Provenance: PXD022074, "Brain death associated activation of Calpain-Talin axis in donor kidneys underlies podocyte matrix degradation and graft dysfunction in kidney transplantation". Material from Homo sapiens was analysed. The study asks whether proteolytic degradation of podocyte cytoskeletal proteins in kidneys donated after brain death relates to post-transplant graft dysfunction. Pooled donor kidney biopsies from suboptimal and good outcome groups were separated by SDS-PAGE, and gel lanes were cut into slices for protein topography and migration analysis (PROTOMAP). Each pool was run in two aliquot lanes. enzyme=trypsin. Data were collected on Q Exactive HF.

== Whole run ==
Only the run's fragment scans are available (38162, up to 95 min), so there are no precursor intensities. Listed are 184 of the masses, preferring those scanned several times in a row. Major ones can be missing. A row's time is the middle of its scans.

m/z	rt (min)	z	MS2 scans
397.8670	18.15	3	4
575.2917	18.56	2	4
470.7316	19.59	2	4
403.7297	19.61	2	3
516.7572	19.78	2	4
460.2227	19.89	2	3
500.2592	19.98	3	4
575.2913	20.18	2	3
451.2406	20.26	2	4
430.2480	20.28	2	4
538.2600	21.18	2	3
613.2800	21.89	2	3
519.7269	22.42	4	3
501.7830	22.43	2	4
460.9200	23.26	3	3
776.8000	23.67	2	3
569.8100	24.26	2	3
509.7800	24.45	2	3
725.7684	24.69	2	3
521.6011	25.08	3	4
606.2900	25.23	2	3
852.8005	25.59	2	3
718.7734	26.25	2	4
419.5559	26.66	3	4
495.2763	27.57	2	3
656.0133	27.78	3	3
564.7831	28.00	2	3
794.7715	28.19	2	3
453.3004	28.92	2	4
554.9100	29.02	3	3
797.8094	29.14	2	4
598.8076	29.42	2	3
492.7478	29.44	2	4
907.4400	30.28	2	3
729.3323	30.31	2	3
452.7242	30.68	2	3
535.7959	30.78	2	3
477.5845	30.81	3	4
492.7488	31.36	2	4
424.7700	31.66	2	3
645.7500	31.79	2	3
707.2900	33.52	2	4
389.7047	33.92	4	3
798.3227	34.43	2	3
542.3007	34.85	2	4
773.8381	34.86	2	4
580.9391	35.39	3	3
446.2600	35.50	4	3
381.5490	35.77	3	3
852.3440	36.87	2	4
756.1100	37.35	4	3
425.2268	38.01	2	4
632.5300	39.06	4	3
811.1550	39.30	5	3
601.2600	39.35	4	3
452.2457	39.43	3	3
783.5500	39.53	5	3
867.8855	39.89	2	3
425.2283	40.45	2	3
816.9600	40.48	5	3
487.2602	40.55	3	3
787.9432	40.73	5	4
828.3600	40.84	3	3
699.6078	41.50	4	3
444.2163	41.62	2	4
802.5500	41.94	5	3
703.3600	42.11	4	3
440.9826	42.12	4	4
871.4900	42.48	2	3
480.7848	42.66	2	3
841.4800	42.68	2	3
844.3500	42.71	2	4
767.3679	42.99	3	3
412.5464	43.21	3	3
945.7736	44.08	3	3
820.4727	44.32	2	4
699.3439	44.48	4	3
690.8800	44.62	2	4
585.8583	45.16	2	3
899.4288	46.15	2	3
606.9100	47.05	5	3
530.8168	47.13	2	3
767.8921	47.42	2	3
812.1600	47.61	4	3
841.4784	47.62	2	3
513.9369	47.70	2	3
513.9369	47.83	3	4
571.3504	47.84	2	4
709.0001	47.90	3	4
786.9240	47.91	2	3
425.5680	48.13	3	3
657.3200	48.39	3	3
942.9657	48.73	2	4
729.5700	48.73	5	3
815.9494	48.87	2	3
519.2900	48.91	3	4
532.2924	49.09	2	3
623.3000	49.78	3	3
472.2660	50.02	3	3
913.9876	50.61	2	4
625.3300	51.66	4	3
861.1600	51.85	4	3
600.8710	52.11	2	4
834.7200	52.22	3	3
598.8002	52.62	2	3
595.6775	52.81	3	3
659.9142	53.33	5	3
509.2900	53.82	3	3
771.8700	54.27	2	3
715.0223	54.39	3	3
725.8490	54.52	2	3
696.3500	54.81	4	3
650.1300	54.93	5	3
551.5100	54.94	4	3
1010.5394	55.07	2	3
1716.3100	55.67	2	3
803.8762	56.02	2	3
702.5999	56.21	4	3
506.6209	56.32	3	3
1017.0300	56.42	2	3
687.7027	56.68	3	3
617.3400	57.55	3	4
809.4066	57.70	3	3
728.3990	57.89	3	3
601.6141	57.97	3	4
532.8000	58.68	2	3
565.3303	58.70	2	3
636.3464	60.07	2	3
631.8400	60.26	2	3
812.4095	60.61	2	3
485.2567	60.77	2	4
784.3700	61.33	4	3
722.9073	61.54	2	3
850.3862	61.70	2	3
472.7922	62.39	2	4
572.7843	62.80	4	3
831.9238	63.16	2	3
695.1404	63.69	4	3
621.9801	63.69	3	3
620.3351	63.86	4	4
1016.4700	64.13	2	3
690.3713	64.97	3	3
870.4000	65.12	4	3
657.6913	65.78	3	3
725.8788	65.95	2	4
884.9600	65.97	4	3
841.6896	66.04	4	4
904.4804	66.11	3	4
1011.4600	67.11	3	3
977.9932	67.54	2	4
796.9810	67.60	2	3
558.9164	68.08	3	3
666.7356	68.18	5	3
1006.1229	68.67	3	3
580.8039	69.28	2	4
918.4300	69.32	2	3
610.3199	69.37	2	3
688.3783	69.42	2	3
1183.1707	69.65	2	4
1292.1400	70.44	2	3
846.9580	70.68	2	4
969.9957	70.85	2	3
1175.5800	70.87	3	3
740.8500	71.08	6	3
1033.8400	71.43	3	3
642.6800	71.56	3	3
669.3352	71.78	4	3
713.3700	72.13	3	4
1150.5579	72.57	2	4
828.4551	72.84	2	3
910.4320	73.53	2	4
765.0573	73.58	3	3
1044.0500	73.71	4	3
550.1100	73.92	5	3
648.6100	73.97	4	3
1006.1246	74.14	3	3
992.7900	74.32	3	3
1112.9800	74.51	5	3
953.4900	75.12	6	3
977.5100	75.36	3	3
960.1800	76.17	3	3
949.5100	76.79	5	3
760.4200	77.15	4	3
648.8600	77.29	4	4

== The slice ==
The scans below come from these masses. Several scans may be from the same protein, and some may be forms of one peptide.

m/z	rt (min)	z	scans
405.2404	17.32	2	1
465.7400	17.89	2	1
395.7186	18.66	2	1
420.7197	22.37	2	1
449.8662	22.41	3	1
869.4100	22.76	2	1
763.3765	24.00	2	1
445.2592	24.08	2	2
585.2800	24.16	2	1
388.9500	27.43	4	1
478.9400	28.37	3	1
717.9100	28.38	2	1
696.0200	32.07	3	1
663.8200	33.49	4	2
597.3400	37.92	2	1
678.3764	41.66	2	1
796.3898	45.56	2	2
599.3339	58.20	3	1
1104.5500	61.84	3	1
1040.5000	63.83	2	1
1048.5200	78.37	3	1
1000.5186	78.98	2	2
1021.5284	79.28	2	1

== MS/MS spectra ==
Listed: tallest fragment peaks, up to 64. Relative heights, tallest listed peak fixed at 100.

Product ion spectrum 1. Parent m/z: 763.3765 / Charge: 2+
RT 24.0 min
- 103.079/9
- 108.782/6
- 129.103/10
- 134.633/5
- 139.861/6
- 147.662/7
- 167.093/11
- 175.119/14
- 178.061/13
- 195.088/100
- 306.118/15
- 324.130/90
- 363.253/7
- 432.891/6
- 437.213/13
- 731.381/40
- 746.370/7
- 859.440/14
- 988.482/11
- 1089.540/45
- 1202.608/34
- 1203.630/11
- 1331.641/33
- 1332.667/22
Putative peptide: GHEITEQPMKAER
Match probability: 0.99
Protein: Arylsulfatase F (ARSF, P54793)
Fragment matches: 195.09 -> b2+, 324.13 -> b3+, 1089.54 -> y9+, 731.38 -> y6+, 1202.61 -> y10+, 1331.64 -> y11+, 306.12 -> b3-H2O+, 175.12 -> y1+, 859.44 -> y7+, 437.21 -> b4+, 988.48 -> y8+, 167.09 -> a2+

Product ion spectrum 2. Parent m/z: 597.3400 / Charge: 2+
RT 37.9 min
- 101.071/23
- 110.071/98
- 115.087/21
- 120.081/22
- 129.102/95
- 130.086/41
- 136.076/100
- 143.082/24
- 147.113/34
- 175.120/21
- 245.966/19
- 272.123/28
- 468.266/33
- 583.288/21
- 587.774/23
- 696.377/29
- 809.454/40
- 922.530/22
Putative peptide: AAELLLDHGVR
Match probability: 0.90
Protein: Protein phosphatase 1 regulatory inhibitor subunit 16B (PPP1R16B, Q96T49)
Fragment matches: 110.07 -> imm H, 809.45 -> y7+, 468.27 -> y4+, 696.38 -> y6+, 272.12 -> b3+, 143.08 -> b2+, 922.53 -> y8+, 583.29 -> y5+, 115.09 -> a2+, 175.12 -> y1+

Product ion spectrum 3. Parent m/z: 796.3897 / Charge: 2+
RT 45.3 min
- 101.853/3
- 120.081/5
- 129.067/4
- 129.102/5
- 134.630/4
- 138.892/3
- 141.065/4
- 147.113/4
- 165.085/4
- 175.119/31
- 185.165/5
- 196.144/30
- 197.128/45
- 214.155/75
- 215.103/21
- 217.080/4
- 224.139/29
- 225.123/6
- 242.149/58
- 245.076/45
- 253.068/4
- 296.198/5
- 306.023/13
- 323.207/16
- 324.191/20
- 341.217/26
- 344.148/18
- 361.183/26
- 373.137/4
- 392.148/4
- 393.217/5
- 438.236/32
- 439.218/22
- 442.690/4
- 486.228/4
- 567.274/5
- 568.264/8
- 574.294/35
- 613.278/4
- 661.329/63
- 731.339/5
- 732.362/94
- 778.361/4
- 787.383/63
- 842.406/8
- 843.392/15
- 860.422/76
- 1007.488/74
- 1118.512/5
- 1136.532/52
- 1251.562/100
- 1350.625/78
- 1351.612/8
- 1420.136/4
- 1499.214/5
Putative peptide: QLVDEFQASGGVGER
Match probability: 0.99
Protein: Carnitine O-acetyltransferase (CRAT, P43155)
Fragment matches: 1251.56 -> y12+, 732.36 -> b6+, 1350.63 -> y13+, 860.42 -> b7+, 214.16 -> a2+, 1007.49 -> y10+, 661.33 -> y7+, 787.38 -> precursor-H2O++, 242.15 -> b2+, 1136.53 -> y11+, 245.08 -> int(DE), 574.29 -> y6+, 438.24 -> b4-H2O+, 175.12 -> y1+, 224.14 -> b2-H2O+, 341.22 -> b3+, 361.18 -> y3+, 439.22 -> b4-NH3+, 215.10 -> int(VD), 324.19 -> b3-NH3+, 344.15 -> int(VDE), 323.21 -> b3-H2O+, 843.39 -> b7-NH3+, 568.26 -> b5-NH3+, 842.41 -> b7-H2O+, 225.12 -> b2-NH3+, 567.27 -> b5-H2O+, 120.08 -> imm F, 1118.51 -> y11-H2O+, 217.08 -> int(DE-CO), 392.15 -> int(DEF)

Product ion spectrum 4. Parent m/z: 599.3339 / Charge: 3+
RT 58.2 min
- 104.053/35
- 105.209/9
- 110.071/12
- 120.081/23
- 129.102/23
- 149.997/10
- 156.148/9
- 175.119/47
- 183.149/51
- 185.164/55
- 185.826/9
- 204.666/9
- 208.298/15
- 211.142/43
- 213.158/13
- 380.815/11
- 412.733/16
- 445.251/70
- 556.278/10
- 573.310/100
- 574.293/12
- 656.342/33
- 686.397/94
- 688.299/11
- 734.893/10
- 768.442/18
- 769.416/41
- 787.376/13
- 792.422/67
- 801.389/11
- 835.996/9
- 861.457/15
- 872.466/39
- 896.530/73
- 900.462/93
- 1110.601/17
Putative peptide: VIDGRDLMPLLQGNVR
Match probability: 0.99
Protein: Arylsulfatase F (ARSF, P54793)
Fragment matches: 573.31 -> y5+, 686.40 -> y6+, 900.46 -> b8+, 896.53 -> y8+, 445.25 -> y4+, 792.42 -> y14++, 185.16 -> a2+, 183.15 -> int(PL-CO), 175.12 -> y1+, 211.14 -> int(PL), 769.42 -> b7+, 872.47 -> a8+, 104.05 -> imm M, 656.34 -> b6+, 1110.60 -> b10+, 213.16 -> b2+, 556.28 -> y5-NH3+, 734.89 -> y13++

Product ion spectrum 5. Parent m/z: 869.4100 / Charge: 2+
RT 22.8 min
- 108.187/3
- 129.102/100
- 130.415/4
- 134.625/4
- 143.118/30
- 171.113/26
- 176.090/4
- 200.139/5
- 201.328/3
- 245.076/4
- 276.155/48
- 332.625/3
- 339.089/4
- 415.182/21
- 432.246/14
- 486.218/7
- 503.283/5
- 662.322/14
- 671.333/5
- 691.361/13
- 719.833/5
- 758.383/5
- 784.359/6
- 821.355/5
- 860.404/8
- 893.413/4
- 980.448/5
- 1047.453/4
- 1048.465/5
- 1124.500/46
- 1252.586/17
Putative peptide: AVEDAKGSSSDSTAGVKE
Match probability: 0.99
Protein: Actin-histidine N-methyltransferase (SETD3, Q86TU7)
Fragment matches: 276.16 -> y2+, 1124.50 -> y12+, 143.12 -> a2+, 171.11 -> b2+, 415.18 -> b4+, 1252.59 -> y13+, 662.32 -> y14++, 432.25 -> y4+, 691.36 -> y7+, 860.40 -> precursor-H2O++, 486.22 -> b5+, 784.36 -> y16++, 980.45 -> y10+, 1048.47 -> b11+ isotope, 200.14 -> int(AK), 719.83 -> y15++, 503.28 -> y5+, 671.33 -> b7+, 893.41 -> y9+, 1047.45 -> b11+, 245.08 -> int(ED)

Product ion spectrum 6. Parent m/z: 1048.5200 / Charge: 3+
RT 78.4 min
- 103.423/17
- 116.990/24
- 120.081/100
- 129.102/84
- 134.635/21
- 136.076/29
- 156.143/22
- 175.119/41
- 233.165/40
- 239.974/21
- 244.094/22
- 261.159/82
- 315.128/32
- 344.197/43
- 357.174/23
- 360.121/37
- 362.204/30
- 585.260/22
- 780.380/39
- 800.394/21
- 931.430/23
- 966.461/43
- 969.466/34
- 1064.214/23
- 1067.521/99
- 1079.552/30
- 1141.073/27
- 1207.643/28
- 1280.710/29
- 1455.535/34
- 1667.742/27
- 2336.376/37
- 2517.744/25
Putative peptide: IFTLGNSEFPVSWDNEVKLWTFLEDR at M+1
Match probability: 0.60
Alternative assignments: IFTLGN[Deamidated]SEFPVSWDNEVKLWTFLEDR [0.30]
Either deamidation, or the instrument picked a heavier isotope.
Protein: Actin-histidine N-methyltransferase (SETD3, Q86TU7)
Fragment matches (first sequence): 120.08 -> imm F, 1067.52 -> y17++, 261.16 -> b2+, 966.46 -> y7+, 344.20 -> b3-H2O+, 175.12 -> y1+, 233.17 -> a2+, 780.38 -> y6+, 969.47 -> y15++, 1079.55 -> y8+, 362.20 -> b3+, 1207.64 -> y9+, 1141.07 -> y18++, 244.09 -> int(NE), 585.26 -> int(PVSWD)

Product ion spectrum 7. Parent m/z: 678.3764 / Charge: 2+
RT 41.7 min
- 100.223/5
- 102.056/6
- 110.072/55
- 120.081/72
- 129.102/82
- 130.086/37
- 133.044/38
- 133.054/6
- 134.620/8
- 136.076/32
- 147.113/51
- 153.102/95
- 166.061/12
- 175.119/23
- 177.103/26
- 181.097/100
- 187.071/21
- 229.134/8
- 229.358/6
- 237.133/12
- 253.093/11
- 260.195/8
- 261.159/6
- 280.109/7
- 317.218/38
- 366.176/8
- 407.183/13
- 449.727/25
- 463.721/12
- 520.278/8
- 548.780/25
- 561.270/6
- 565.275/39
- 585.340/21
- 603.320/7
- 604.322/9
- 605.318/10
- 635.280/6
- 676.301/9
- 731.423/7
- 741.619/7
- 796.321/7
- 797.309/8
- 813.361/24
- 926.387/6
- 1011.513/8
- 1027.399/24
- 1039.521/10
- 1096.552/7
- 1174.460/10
Putative peptide: GEAFDRHLLGLK
Match probability: 0.95
Protein: Carnitine O-acetyltransferase (CRAT, P43155)
Fragment matches: 129.10 -> y1-H2O+, 120.08 -> imm F, 110.07 -> imm H, 147.11 -> y1+, 317.22 -> y3+, 130.09 -> y1-NH3+, 548.78 -> b10++, 813.36 -> b7+, 187.07 -> b2+, 585.34 -> y10++, 407.18 -> b7++, 463.72 -> b8++, 605.32 -> b11++, 1039.52 -> b9+, 676.30 -> b6+, 260.20 -> y2+, 1096.55 -> b10+, 796.32 -> b7-NH3+, 102.06 -> imm E

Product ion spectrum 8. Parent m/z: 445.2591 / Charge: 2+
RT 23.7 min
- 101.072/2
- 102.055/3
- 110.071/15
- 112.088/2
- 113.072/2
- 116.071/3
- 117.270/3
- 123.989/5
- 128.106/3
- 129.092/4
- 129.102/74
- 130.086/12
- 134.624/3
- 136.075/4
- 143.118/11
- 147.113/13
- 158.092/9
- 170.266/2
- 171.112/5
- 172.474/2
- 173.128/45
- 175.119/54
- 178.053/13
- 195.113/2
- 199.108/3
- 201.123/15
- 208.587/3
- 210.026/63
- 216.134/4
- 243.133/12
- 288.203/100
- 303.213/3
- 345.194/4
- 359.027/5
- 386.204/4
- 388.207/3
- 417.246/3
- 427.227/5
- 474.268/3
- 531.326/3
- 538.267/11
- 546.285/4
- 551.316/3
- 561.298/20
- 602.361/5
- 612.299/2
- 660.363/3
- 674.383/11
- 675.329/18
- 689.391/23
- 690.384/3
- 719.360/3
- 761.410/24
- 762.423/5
Putative peptide: KSKEEIR
Match probability: 0.50
Alternative assignments: KSKEELR [0.50]
Mass alone cannot separate the I and L versions.
Protein: RAS guanyl-releasing protein 1 (RASGRP1, O95267) (or a close relative)
Fragment matches (first sequence): 288.20 -> y2+, 175.12 -> y1+, 761.41 -> y6+, 674.38 -> y5+, 158.09 -> y1-NH3+, 216.13 -> b2+, 546.29 -> y4+, 417.25 -> y3+, 102.06 -> imm E, 199.11 -> b2-NH3+, 112.09 -> imm R-NH3

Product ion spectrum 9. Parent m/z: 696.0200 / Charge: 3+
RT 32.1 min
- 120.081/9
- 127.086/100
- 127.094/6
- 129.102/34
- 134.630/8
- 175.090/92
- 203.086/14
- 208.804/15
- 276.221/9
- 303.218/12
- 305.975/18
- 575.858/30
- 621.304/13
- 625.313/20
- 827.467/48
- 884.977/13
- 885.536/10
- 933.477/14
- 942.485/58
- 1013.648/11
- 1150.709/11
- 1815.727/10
Putative peptide: AMDDSSVTEHQKVELLRK
Match probability: 0.90
Protein: Carnitine O-acetyltransferase (CRAT, P43155)
Fragment matches: 175.09 -> a2+, 942.49 -> y16++, 827.47 -> y14++, 129.10 -> y1-H2O+, 575.86 -> y9++, 203.09 -> b2+, 933.48 -> y16-H2O++, 884.98 -> y15++, 303.22 -> y2+, 1150.71 -> y9+, 1013.65 -> y8+

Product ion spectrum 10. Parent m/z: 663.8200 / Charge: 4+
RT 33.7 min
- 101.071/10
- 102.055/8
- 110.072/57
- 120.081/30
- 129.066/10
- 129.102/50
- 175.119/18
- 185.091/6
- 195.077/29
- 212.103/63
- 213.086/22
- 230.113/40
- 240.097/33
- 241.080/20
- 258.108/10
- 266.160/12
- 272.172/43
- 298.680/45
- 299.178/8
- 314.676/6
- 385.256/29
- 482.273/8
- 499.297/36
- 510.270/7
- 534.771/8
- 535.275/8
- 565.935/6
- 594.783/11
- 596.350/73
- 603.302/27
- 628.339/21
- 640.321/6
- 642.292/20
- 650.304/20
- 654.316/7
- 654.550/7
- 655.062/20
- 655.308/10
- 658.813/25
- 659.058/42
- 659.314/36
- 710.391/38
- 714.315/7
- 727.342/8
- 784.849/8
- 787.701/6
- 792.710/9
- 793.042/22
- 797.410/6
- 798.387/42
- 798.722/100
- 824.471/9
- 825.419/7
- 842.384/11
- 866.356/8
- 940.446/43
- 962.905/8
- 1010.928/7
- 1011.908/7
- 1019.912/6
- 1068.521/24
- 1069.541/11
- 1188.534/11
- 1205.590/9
Putative peptide: QQETQSPTMSPLASPPSSPPHYQR at M+1
Match probability: 0.35
Alternative assignments: QQ[Deamidated]ETQSPTMSPLASPPSSPPHYQR [0.10]; Q[Deamidated]QETQSPTMSPLASPPSSPPHYQR [0.05]; none of these [0.50]
Either deamidation, or the instrument picked a heavier isotope.
Protein: RalBP1-associated Eps domain-containing protein 2 (REPS2, Q8NFH8), if the peptide is right
Fragment matches (first sequence): 110.07 -> imm H, 659.06 -> precursor-H2O++++, 659.31 -> precursor-NH3++++, 240.10 -> b2-NH3+, 603.30 -> y4+, 1068.52 -> y9+, 175.12 -> y1+, 101.07 -> a1+, 102.06 -> imm E, 535.28 -> y9++ isotope, 534.77 -> y9++, 797.41 -> y6+

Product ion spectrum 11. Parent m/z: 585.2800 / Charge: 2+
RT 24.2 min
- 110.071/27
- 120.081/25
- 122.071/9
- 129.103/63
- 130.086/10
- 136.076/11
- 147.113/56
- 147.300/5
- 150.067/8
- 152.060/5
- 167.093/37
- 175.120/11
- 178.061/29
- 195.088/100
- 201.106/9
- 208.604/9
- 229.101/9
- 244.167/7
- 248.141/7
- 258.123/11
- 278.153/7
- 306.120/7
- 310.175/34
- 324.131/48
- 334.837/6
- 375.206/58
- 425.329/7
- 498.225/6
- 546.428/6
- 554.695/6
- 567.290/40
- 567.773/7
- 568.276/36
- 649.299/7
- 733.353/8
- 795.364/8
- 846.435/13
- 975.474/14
Relative to scan 1, this peptide measures about 356.19 Da lighter. Shared peaks include scan 1's b2+ and b3+. Shifted by that mass: scan 1's y9+ to 733.35 (y6+ here).
Putative peptide: GHEITEQPMK
Match probability: 0.90
Protein: Arylsulfatase F (ARSF, P54793)
Fragment matches: 195.09 -> b2+, 129.10 -> y1-H2O+, 375.21 -> y3+, 147.11 -> y1+, 324.13 -> b3+, 167.09 -> a2+, 110.07 -> imm H, 975.47 -> y8+, 846.44 -> y7+, 130.09 -> y1-NH3+, 229.10 -> int(PM), 201.11 -> int(PM-CO), 795.36 -> b7+, 733.35 -> y6+, 306.12 -> b3-H2O+, 649.30 -> b6-H2O+, 278.15 -> y2+

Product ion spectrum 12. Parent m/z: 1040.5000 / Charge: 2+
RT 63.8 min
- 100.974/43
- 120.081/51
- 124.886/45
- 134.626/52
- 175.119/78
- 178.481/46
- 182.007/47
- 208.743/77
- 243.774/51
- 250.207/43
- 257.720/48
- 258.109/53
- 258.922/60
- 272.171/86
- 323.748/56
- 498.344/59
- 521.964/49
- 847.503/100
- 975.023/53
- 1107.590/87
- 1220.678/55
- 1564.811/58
Putative peptide: QEEEQSEIMEYSVLLPR
Match probability: 0.99
Protein: Adhesion G-protein coupled receptor G1 (ADGRG1, Q9Y653)
Fragment matches: 847.50 -> y7+, 1107.59 -> y9+, 272.17 -> y2+, 175.12 -> y1+, 498.34 -> y4+, 1564.81 -> y13+, 1220.68 -> y10+, 258.11 -> b2+

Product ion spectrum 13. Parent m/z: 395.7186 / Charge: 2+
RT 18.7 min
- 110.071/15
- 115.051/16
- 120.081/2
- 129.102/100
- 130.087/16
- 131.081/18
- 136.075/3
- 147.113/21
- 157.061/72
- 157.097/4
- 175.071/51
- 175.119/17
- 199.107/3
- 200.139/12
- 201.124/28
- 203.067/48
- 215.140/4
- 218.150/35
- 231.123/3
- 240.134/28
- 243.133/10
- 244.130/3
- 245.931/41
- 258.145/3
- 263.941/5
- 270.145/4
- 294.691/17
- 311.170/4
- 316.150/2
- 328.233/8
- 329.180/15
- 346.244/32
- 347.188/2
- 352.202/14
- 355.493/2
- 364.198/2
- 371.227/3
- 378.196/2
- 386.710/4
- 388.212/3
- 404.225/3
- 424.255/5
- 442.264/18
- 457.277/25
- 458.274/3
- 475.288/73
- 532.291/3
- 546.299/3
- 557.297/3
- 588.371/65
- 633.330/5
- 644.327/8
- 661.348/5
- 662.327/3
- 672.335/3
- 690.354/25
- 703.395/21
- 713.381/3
Putative peptide: SDIEKAK
Match probability: 0.99
Protein: Carnitine O-acetyltransferase (CRAT, P43155) (or a close relative)
Fragment matches: 129.10 -> y1-H2O+, 475.29 -> y4+, 588.37 -> y5+, 175.07 -> a2+, 203.07 -> b2+, 218.15 -> y2+, 346.24 -> y3+, 201.12 -> y2-NH3+, 240.13 -> int(EK-H2O), 457.28 -> y4-H2O+, 703.40 -> y6+, 147.11 -> y1+, 442.26 -> int(IEKA), 294.69 -> y5++, 130.09 -> y1-NH3+, 329.18 -> int(EKA), 352.20 -> y6++, 200.14 -> y2-H2O+, 243.13 -> int(IE), 644.33 -> b6+, 328.23 -> y3-H2O+, 311.17 -> int(EKA-H2O), 386.71 -> precursor-H2O++, 215.14 -> int(IE-CO), 371.23 -> int(IEK), 258.15 -> int(EK), 316.15 -> b3+
Looks chimeric with: VGSAAQTR, charge 2, m/z 395.21; its peaks: 157.10 -> b2+, 175.12 -> y1+, 244.13 -> b3+, 404.23 -> y3+, 546.30 -> y5+, 633.33 -> y6+, 690.35 -> y7+

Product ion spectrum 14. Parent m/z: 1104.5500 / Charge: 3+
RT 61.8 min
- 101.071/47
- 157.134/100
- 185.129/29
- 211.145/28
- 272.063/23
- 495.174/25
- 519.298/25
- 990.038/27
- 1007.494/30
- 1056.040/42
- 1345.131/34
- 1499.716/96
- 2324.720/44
Putative peptide: ALQPIVSEEEWAHTKQLVDEFQASGGVGER at M+1
Match probability: 0.55
Alternative assignments: ALQ[Deamidated]PIVSEEEWAHTKQLVDEFQASGGVGER [0.05]; none of these [0.40]
Either deamidation, or the instrument picked a heavier isotope.
Protein: Carnitine O-acetyltransferase (CRAT, P43155), if the peptide is right
Fragment matches (first sequence): 157.13 -> a2+, 1499.72 -> y27++, 101.07 -> imm Q, 1345.13 -> y24++, 1007.49 -> y10+, 185.13 -> b2+, 211.15 -> int(PI)

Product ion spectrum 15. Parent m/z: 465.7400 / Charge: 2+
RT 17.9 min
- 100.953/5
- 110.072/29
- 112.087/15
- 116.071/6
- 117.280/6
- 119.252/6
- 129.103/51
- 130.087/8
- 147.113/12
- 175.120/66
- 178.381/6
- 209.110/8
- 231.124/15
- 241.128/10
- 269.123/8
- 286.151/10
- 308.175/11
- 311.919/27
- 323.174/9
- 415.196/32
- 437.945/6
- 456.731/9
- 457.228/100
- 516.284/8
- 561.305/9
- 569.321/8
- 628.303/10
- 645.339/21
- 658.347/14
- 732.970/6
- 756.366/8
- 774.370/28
Putative peptide: REEVNQR
Match probability: 0.98
Protein: Nuclear receptor-binding protein (NRBP1, Q9UHY1)
Fragment matches: 457.23 -> precursor-NH3++, 175.12 -> y1+, 415.20 -> b3+, 774.37 -> y6+, 645.34 -> y5+, 112.09 -> imm R-NH3, 286.15 -> b2+, 628.30 -> b5+, 323.17 -> y5++, 456.73 -> precursor-H2O++, 516.28 -> y4+, 756.37 -> b6+, 269.12 -> b2-NH3+

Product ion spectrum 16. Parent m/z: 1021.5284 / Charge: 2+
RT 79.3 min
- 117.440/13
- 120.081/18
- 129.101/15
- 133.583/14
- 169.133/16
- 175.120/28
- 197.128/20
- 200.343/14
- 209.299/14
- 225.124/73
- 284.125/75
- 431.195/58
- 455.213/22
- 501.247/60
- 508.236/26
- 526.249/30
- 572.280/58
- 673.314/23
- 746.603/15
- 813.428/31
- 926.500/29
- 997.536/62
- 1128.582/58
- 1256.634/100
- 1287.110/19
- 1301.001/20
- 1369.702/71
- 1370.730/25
Putative peptide: [Acetyl]-LSPDAFIQMALQLAYYR
Match probability: 0.85
Alternative assignments: none of these [0.15]
Protein: Carnitine O-acetyltransferase (CRAT, P43155)
Fragment matches: 1256.63 -> y10+, 284.13 -> int(PDA), 225.12 -> b2-H2O+, 997.54 -> y8+, 501.25 -> y3+, 572.28 -> y4+, 1128.58 -> y9+, 813.43 -> y6+, 526.25 -> b5+, 926.50 -> y7+, 175.12 -> y1+, 508.24 -> b5-H2O+, 673.31 -> b6+, 455.21 -> b4+, 120.08 -> imm F

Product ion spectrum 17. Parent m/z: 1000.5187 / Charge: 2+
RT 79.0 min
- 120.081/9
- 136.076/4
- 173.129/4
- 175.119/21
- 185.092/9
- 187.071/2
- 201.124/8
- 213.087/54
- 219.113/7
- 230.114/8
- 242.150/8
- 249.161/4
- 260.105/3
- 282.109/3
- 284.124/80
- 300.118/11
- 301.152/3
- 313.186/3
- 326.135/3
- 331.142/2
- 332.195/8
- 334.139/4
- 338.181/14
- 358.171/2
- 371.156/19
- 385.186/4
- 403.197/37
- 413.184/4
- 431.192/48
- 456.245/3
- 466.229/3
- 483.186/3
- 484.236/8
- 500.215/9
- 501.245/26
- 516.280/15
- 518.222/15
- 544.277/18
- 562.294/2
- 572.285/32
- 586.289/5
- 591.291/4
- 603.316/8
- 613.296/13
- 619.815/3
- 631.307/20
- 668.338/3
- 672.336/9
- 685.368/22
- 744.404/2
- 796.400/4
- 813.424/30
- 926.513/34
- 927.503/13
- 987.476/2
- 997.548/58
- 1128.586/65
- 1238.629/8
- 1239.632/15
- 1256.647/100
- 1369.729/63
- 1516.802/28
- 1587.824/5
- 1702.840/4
Compared with scan 16, this peptide measures about 42.02 Da lighter. Recurring here: scan 16's y1+, y3+, y4+, y6+, y7+, y8+, y9+ and y10+. Moved by the same mass: that scan's b5+ to 484.24, b6+ to 631.31.
Putative peptide: LSPDAFIQMALQLAYYR
Match probability: 0.99
Protein: Carnitine O-acetyltransferase (CRAT, P43155)
Fragment matches: 1256.65 -> y10+, 284.12 -> int(PDA), 1128.59 -> y9+, 1369.73 -> y11+, 997.55 -> y8+, 213.09 -> int(PD), 431.19 -> int(PDAF), 926.51 -> y7+, 572.29 -> y4+, 813.42 -> y6+, 1516.80 -> y12+, 501.25 -> y3+, 685.37 -> y5+, 175.12 -> y1+, 631.31 -> b6+, 371.16 -> int(SPDA), 544.28 -> int(PDAFI), 1239.63 -> y10-NH3+, 338.18 -> y2+, 613.30 -> b6-H2O+, 300.12 -> int(SPD), 672.34 -> int(PDAFIQ), 185.09 -> int(SP), 120.08 -> imm F, 201.12 -> b2+, 484.24 -> b5+, 603.32 -> a6+, 242.15 -> int(IQ), 332.20 -> int(AFI), 219.11 -> int(AF), 1587.82 -> y13+, 136.08 -> imm Y, 334.14 -> int(DAF), 173.13 -> a2+, 1702.84 -> y14+, 796.40 -> y6-NH3+, 313.19 -> int(ALQ), 282.11 -> int(SPD-H2O), 466.23 -> b5-H2O+, 456.25 -> a5+, 668.34 -> y5-NH3+, 260.11 -> int(QM), 744.40 -> b7+, 331.14 -> int(QMA), 187.07 -> int(DA)

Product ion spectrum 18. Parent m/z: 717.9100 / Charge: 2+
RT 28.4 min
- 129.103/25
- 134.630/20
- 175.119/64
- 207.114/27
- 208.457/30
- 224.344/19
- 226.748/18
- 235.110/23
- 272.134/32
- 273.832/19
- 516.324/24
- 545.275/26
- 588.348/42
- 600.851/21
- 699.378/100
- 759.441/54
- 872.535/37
Putative peptide: AYNTLIKDKVNR
Match probability: 0.90
Protein: Carnitine O-acetyltransferase (CRAT, P43155)
Fragment matches: 175.12 -> y1+, 759.44 -> y6+, 872.54 -> y7+, 272.13 -> y2-NH3+, 207.11 -> a2+, 545.28 -> b5-H2O+, 516.32 -> y4+, 235.11 -> b2+, 600.85 -> y10++

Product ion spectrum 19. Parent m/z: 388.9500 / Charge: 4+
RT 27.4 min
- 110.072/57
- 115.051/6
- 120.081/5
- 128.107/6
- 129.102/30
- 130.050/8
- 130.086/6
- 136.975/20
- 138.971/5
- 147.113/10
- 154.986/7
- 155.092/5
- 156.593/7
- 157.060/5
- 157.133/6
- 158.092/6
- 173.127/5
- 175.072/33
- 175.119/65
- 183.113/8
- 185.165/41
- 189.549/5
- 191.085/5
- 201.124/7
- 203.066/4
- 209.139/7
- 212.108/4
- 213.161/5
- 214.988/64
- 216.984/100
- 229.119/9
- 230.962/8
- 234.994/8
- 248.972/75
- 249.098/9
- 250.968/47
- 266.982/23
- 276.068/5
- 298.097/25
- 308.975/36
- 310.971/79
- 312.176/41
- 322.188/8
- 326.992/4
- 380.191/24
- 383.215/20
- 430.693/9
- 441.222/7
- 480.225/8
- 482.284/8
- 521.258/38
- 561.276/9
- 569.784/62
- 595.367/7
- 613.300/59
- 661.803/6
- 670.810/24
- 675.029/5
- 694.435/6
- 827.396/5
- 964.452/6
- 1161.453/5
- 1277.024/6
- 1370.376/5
Putative peptide: VLDSPSRLDEEHR
Match probability: 0.99
Protein: Dystrobrevin beta (DTNB, O60941)
Fragment matches: 175.12 -> y1+, 569.78 -> y9++, 613.30 -> y10++, 110.07 -> imm H, 312.18 -> y2+, 185.17 -> a2+, 521.26 -> y8++, 380.19 -> y9+++, 670.81 -> y11++, 561.28 -> y9-NH3++, 156.59 -> y2++, 441.22 -> y3+, 661.80 -> y11-H2O++, 158.09 -> y1-NH3+, 213.16 -> b2+, 212.11 -> y3-H2O++
Looks chimeric with: HC[Carbamidomethyl]PTVQHVLVAHR, charge 4, m/z 389.21; its peaks: 298.10 -> b2+, 383.22 -> y3+, 482.28 -> y4+, 595.37 -> y5+, 694.44 -> y6+

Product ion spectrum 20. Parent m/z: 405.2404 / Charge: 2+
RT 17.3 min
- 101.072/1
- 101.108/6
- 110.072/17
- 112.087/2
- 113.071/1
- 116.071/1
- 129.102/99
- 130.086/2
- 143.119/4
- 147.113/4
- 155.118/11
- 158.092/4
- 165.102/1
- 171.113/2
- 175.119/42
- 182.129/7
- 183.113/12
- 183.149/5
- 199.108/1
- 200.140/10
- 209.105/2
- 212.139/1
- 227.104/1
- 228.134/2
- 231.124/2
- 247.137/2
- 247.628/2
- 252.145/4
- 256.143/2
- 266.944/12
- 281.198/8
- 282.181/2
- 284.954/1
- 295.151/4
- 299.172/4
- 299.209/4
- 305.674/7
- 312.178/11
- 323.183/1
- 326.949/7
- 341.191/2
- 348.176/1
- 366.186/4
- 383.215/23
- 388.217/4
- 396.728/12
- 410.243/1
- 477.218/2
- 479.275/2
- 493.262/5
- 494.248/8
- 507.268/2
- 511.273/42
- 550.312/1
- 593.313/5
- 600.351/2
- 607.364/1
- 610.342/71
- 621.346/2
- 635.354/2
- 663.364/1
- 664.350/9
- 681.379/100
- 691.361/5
Putative peptide: KAVQAHR
Match probability: 0.99
Protein: Carnitine O-acetyltransferase (CRAT, P43155)
Fragment matches: 681.38 -> y6+, 610.34 -> y5+, 175.12 -> y1+, 511.27 -> y4+, 383.22 -> y3+, 110.07 -> imm H, 183.11 -> b2-NH3+, 396.73 -> precursor-NH3++, 312.18 -> y2+, 200.14 -> b2+, 664.35 -> y6-NH3+, 494.25 -> y4-NH3+, 281.20 -> b3-H2O+, 182.13 -> b2-H2O+, 305.67 -> y5++, 101.11 -> a1+, 493.26 -> y4-H2O+, 593.31 -> y5-NH3+, 295.15 -> y2-NH3+, 299.17 -> int(AVQ), 158.09 -> y1-NH3+, 366.19 -> y3-NH3+, 143.12 -> int(AV-CO), 299.21 -> b3+, 282.18 -> b3-NH3+, 209.11 -> int(AH), 341.19 -> y6++, 228.13 -> int(VQ), 247.63 -> y4-NH3++, 112.09 -> imm R-NH3, 256.14 -> y4++, 171.11 -> int(AV), 101.07 -> imm Q, 410.24 -> b4-NH3+

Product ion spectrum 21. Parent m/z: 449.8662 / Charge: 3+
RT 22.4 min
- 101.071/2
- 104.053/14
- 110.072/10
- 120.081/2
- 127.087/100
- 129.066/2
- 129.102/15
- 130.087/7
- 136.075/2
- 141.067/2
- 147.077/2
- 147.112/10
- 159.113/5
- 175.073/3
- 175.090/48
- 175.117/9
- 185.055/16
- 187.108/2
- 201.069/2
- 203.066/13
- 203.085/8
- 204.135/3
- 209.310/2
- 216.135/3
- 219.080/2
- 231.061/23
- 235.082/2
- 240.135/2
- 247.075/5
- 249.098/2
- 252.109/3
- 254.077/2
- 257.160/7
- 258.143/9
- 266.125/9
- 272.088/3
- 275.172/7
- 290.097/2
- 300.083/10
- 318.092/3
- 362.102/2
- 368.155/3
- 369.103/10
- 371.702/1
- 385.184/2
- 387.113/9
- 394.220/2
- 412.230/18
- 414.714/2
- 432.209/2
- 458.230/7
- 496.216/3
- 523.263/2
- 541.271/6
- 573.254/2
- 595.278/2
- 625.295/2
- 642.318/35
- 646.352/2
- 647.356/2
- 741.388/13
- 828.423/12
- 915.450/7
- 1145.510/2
Compared with scan 9, this peptide measures about 738.46 Da lighter. Shared peaks include that scan's b2+. Shifted by that mass, divided by the ion's charge: that scan's y14++ to 458.23 (y8++ here), y16++ to 573.25 (y10++ here).
Putative peptide: AMDDSSVTEHQK
Match probability: 0.99
Protein: Carnitine O-acetyltransferase (CRAT, P43155)
Fragment matches: 175.09 -> a2+, 642.32 -> y5+, 231.06 -> int(DD), 412.23 -> y3+, 185.06 -> int(DS-H2O), 129.10 -> y1-H2O+, 104.05 -> imm M, 741.39 -> y6+, 203.07 -> int(DS), 828.42 -> y7+, 147.11 -> y1+, 110.07 -> imm H, 300.08 -> int(DDS-H2O), 258.14 -> y2-NH3+, 266.13 -> int(HQ), 203.09 -> b2+, 915.45 -> y8+, 275.17 -> y2+, 458.23 -> y8++, 130.09 -> y1-NH3+, 257.16 -> y2-H2O+, 541.27 -> y4+, 247.08 -> int(MD), 159.11 -> int(SV-CO), 175.07 -> int(SS), 496.22 -> int(TEHQ), 272.09 -> int(DSS-H2O), 368.16 -> int(TEH), 318.09 -> int(DDS), 625.30 -> y5-NH3+, 362.10 -> int(MDD), 219.08 -> int(MD-CO), 414.71 -> y7++, 523.26 -> y4-H2O+, 290.10 -> int(DSS), 573.25 -> y10++, 187.11 -> int(SV), 101.07 -> imm Q, 147.08 -> int(SS-CO), 1145.51 -> y10+, 394.22 -> y3-H2O+

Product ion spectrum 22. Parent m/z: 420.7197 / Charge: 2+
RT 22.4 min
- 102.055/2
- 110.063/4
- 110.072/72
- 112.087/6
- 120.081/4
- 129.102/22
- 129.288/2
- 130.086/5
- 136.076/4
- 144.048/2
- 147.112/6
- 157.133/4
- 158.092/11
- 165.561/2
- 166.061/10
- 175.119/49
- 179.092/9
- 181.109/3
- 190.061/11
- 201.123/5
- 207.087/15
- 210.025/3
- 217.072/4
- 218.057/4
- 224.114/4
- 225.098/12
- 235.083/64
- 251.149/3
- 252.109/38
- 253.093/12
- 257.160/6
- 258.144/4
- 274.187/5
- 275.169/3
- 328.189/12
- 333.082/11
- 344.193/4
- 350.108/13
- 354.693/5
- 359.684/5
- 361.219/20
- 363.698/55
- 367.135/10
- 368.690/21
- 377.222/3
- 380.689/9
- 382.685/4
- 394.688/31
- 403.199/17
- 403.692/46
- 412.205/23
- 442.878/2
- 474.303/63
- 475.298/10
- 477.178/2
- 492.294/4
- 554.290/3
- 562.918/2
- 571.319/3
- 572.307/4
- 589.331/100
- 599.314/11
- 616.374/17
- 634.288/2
Putative peptide: NHDLSVR
Match probability: 0.99
Protein: Actin-histidine N-methyltransferase (SETD3, Q86TU7)
Fragment matches: 589.33 -> y5+, 110.07 -> imm H, 235.08 -> b2-NH3+, 474.30 -> y4+, 363.70 -> y6++, 175.12 -> y1+, 252.11 -> b2+, 412.21 -> precursor-NH3++, 361.22 -> y3+, 350.11 -> b3-NH3+, 253.09 -> int(HD), 225.10 -> int(HD-CO), 158.09 -> y1-NH3+, 367.14 -> b3+, 257.16 -> y2-NH3+, 112.09 -> imm R-NH3, 354.69 -> y6-H2O++, 274.19 -> y2+, 201.12 -> int(LS), 344.19 -> y3-NH3+, 572.31 -> y5-NH3+, 224.11 -> a2+, 571.32 -> y5-H2O+

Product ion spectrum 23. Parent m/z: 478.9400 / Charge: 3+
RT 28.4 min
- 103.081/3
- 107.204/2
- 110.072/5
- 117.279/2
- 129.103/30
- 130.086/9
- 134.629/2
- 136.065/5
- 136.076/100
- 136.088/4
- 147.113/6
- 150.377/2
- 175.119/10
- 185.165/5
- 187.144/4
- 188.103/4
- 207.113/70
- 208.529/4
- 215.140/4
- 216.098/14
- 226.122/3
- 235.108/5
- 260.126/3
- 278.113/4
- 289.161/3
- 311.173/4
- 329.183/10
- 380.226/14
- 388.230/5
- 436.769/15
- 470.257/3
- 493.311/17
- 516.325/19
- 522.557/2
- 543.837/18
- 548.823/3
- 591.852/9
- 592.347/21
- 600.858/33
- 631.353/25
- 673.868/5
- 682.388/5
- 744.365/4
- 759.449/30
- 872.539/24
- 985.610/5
Same neutral mass as scan 18, at another charge and at about the same time. The peaks in common include that scan's b2+, y1+, y4+, y6+, y7+ and y10++.
Putative peptide: AYNTLIKDKVNR
Match probability: 0.99
Protein: Carnitine O-acetyltransferase (CRAT, P43155)
Fragment matches: 136.08 -> imm Y, 207.11 -> a2+, 600.86 -> y10++, 759.45 -> y6+, 631.35 -> y5+, 872.54 -> y7+, 592.35 -> y10-NH3++, 516.33 -> y4+, 543.84 -> y9++, 493.31 -> y8++, 436.77 -> y7++, 216.10 -> int(NT), 380.23 -> y6++, 329.18 -> int(NTL), 175.12 -> y1+, 591.85 -> y10-H2O++, 682.39 -> y11++, 235.11 -> b2+, 388.23 -> y3+, 985.61 -> y8+, 673.87 -> y11-NH3++, 187.14 -> int(TL-CO), 311.17 -> int(NTL-H2O), 188.10 -> int(NT-CO), 278.11 -> int(YN), 215.14 -> int(TL), 289.16 -> y2+

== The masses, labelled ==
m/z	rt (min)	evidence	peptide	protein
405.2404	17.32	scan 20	KAVQAHR	CRAT
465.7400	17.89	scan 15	REEVNQR	NRBP1
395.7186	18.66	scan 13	SDIEKAK	CRAT (or a close relative)
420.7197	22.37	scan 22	NHDLSVR	SETD3
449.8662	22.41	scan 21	AMDDSSVTEHQK	CRAT
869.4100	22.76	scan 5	AVEDAKGSSSDSTAGVKE	SETD3
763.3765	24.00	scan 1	GHEITEQPMKAER	ARSF
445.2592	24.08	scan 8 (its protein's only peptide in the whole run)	KSKEEIR (I or L uncertain)	RASGRP1 (or a close relative) (rests on one peptide)
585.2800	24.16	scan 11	GHEITEQPMK	ARSF
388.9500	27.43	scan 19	VLDSPSRLDEEHR	DTNB
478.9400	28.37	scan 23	AYNTLIKDKVNR	CRAT
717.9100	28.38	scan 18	AYNTLIKDKVNR	CRAT
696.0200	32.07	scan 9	AMDDSSVTEHQKVELLRK	CRAT
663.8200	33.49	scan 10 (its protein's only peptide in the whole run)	QQETQSPTMSPLASPPSSPPHYQR at M+1 (only a guess)	REPS2, if the peptide is right (rests on one peptide)
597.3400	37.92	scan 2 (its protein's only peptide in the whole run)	AAELLLDHGVR	PPP1R16B (rests on one peptide)
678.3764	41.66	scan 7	GEAFDRHLLGLK	CRAT
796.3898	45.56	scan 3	QLVDEFQASGGVGER	CRAT
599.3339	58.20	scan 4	VIDGRDLMPLLQGNVR	ARSF
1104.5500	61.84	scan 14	ALQPIVSEEEWAHTKQLVDEFQASGGVGER at M+1 (uncertain)	CRAT, if the peptide is right
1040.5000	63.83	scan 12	QEEEQSEIMEYSVLLPR	ADGRG1
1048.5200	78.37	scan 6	IFTLGNSEFPVSWDNEVKLWTFLEDR at M+1 (uncertain)	SETD3
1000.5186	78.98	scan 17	LSPDAFIQMALQLAYYR	CRAT
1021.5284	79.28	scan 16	[Acetyl]-LSPDAFIQMALQLAYYR	CRAT

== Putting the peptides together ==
- Scans 1, 4 and 11: 3 peptides of Arylsulfatase F (ARSF, P54793). These scans cover residues 250-262 and 423-438 of its 590 residues.
- Scans 3, 7, 9, 13, 16, 17, 18, 20, 21 and 23: 8 peptides of Carnitine O-acetyltransferase (CRAT, P43155). These scans cover residues 68-82, 262-273, 391-397, 427-443, 481-504 and 513-524 of its 626 residues. 1 of the peptides could also come from a close relative. Scan 14 may belong here too.
- Scans 5, 6 and 22: 3 peptides of Actin-histidine N-methyltransferase (SETD3, Q86TU7). These scans cover residues 408-433, 454-460 and 577-594 of its 594 residues.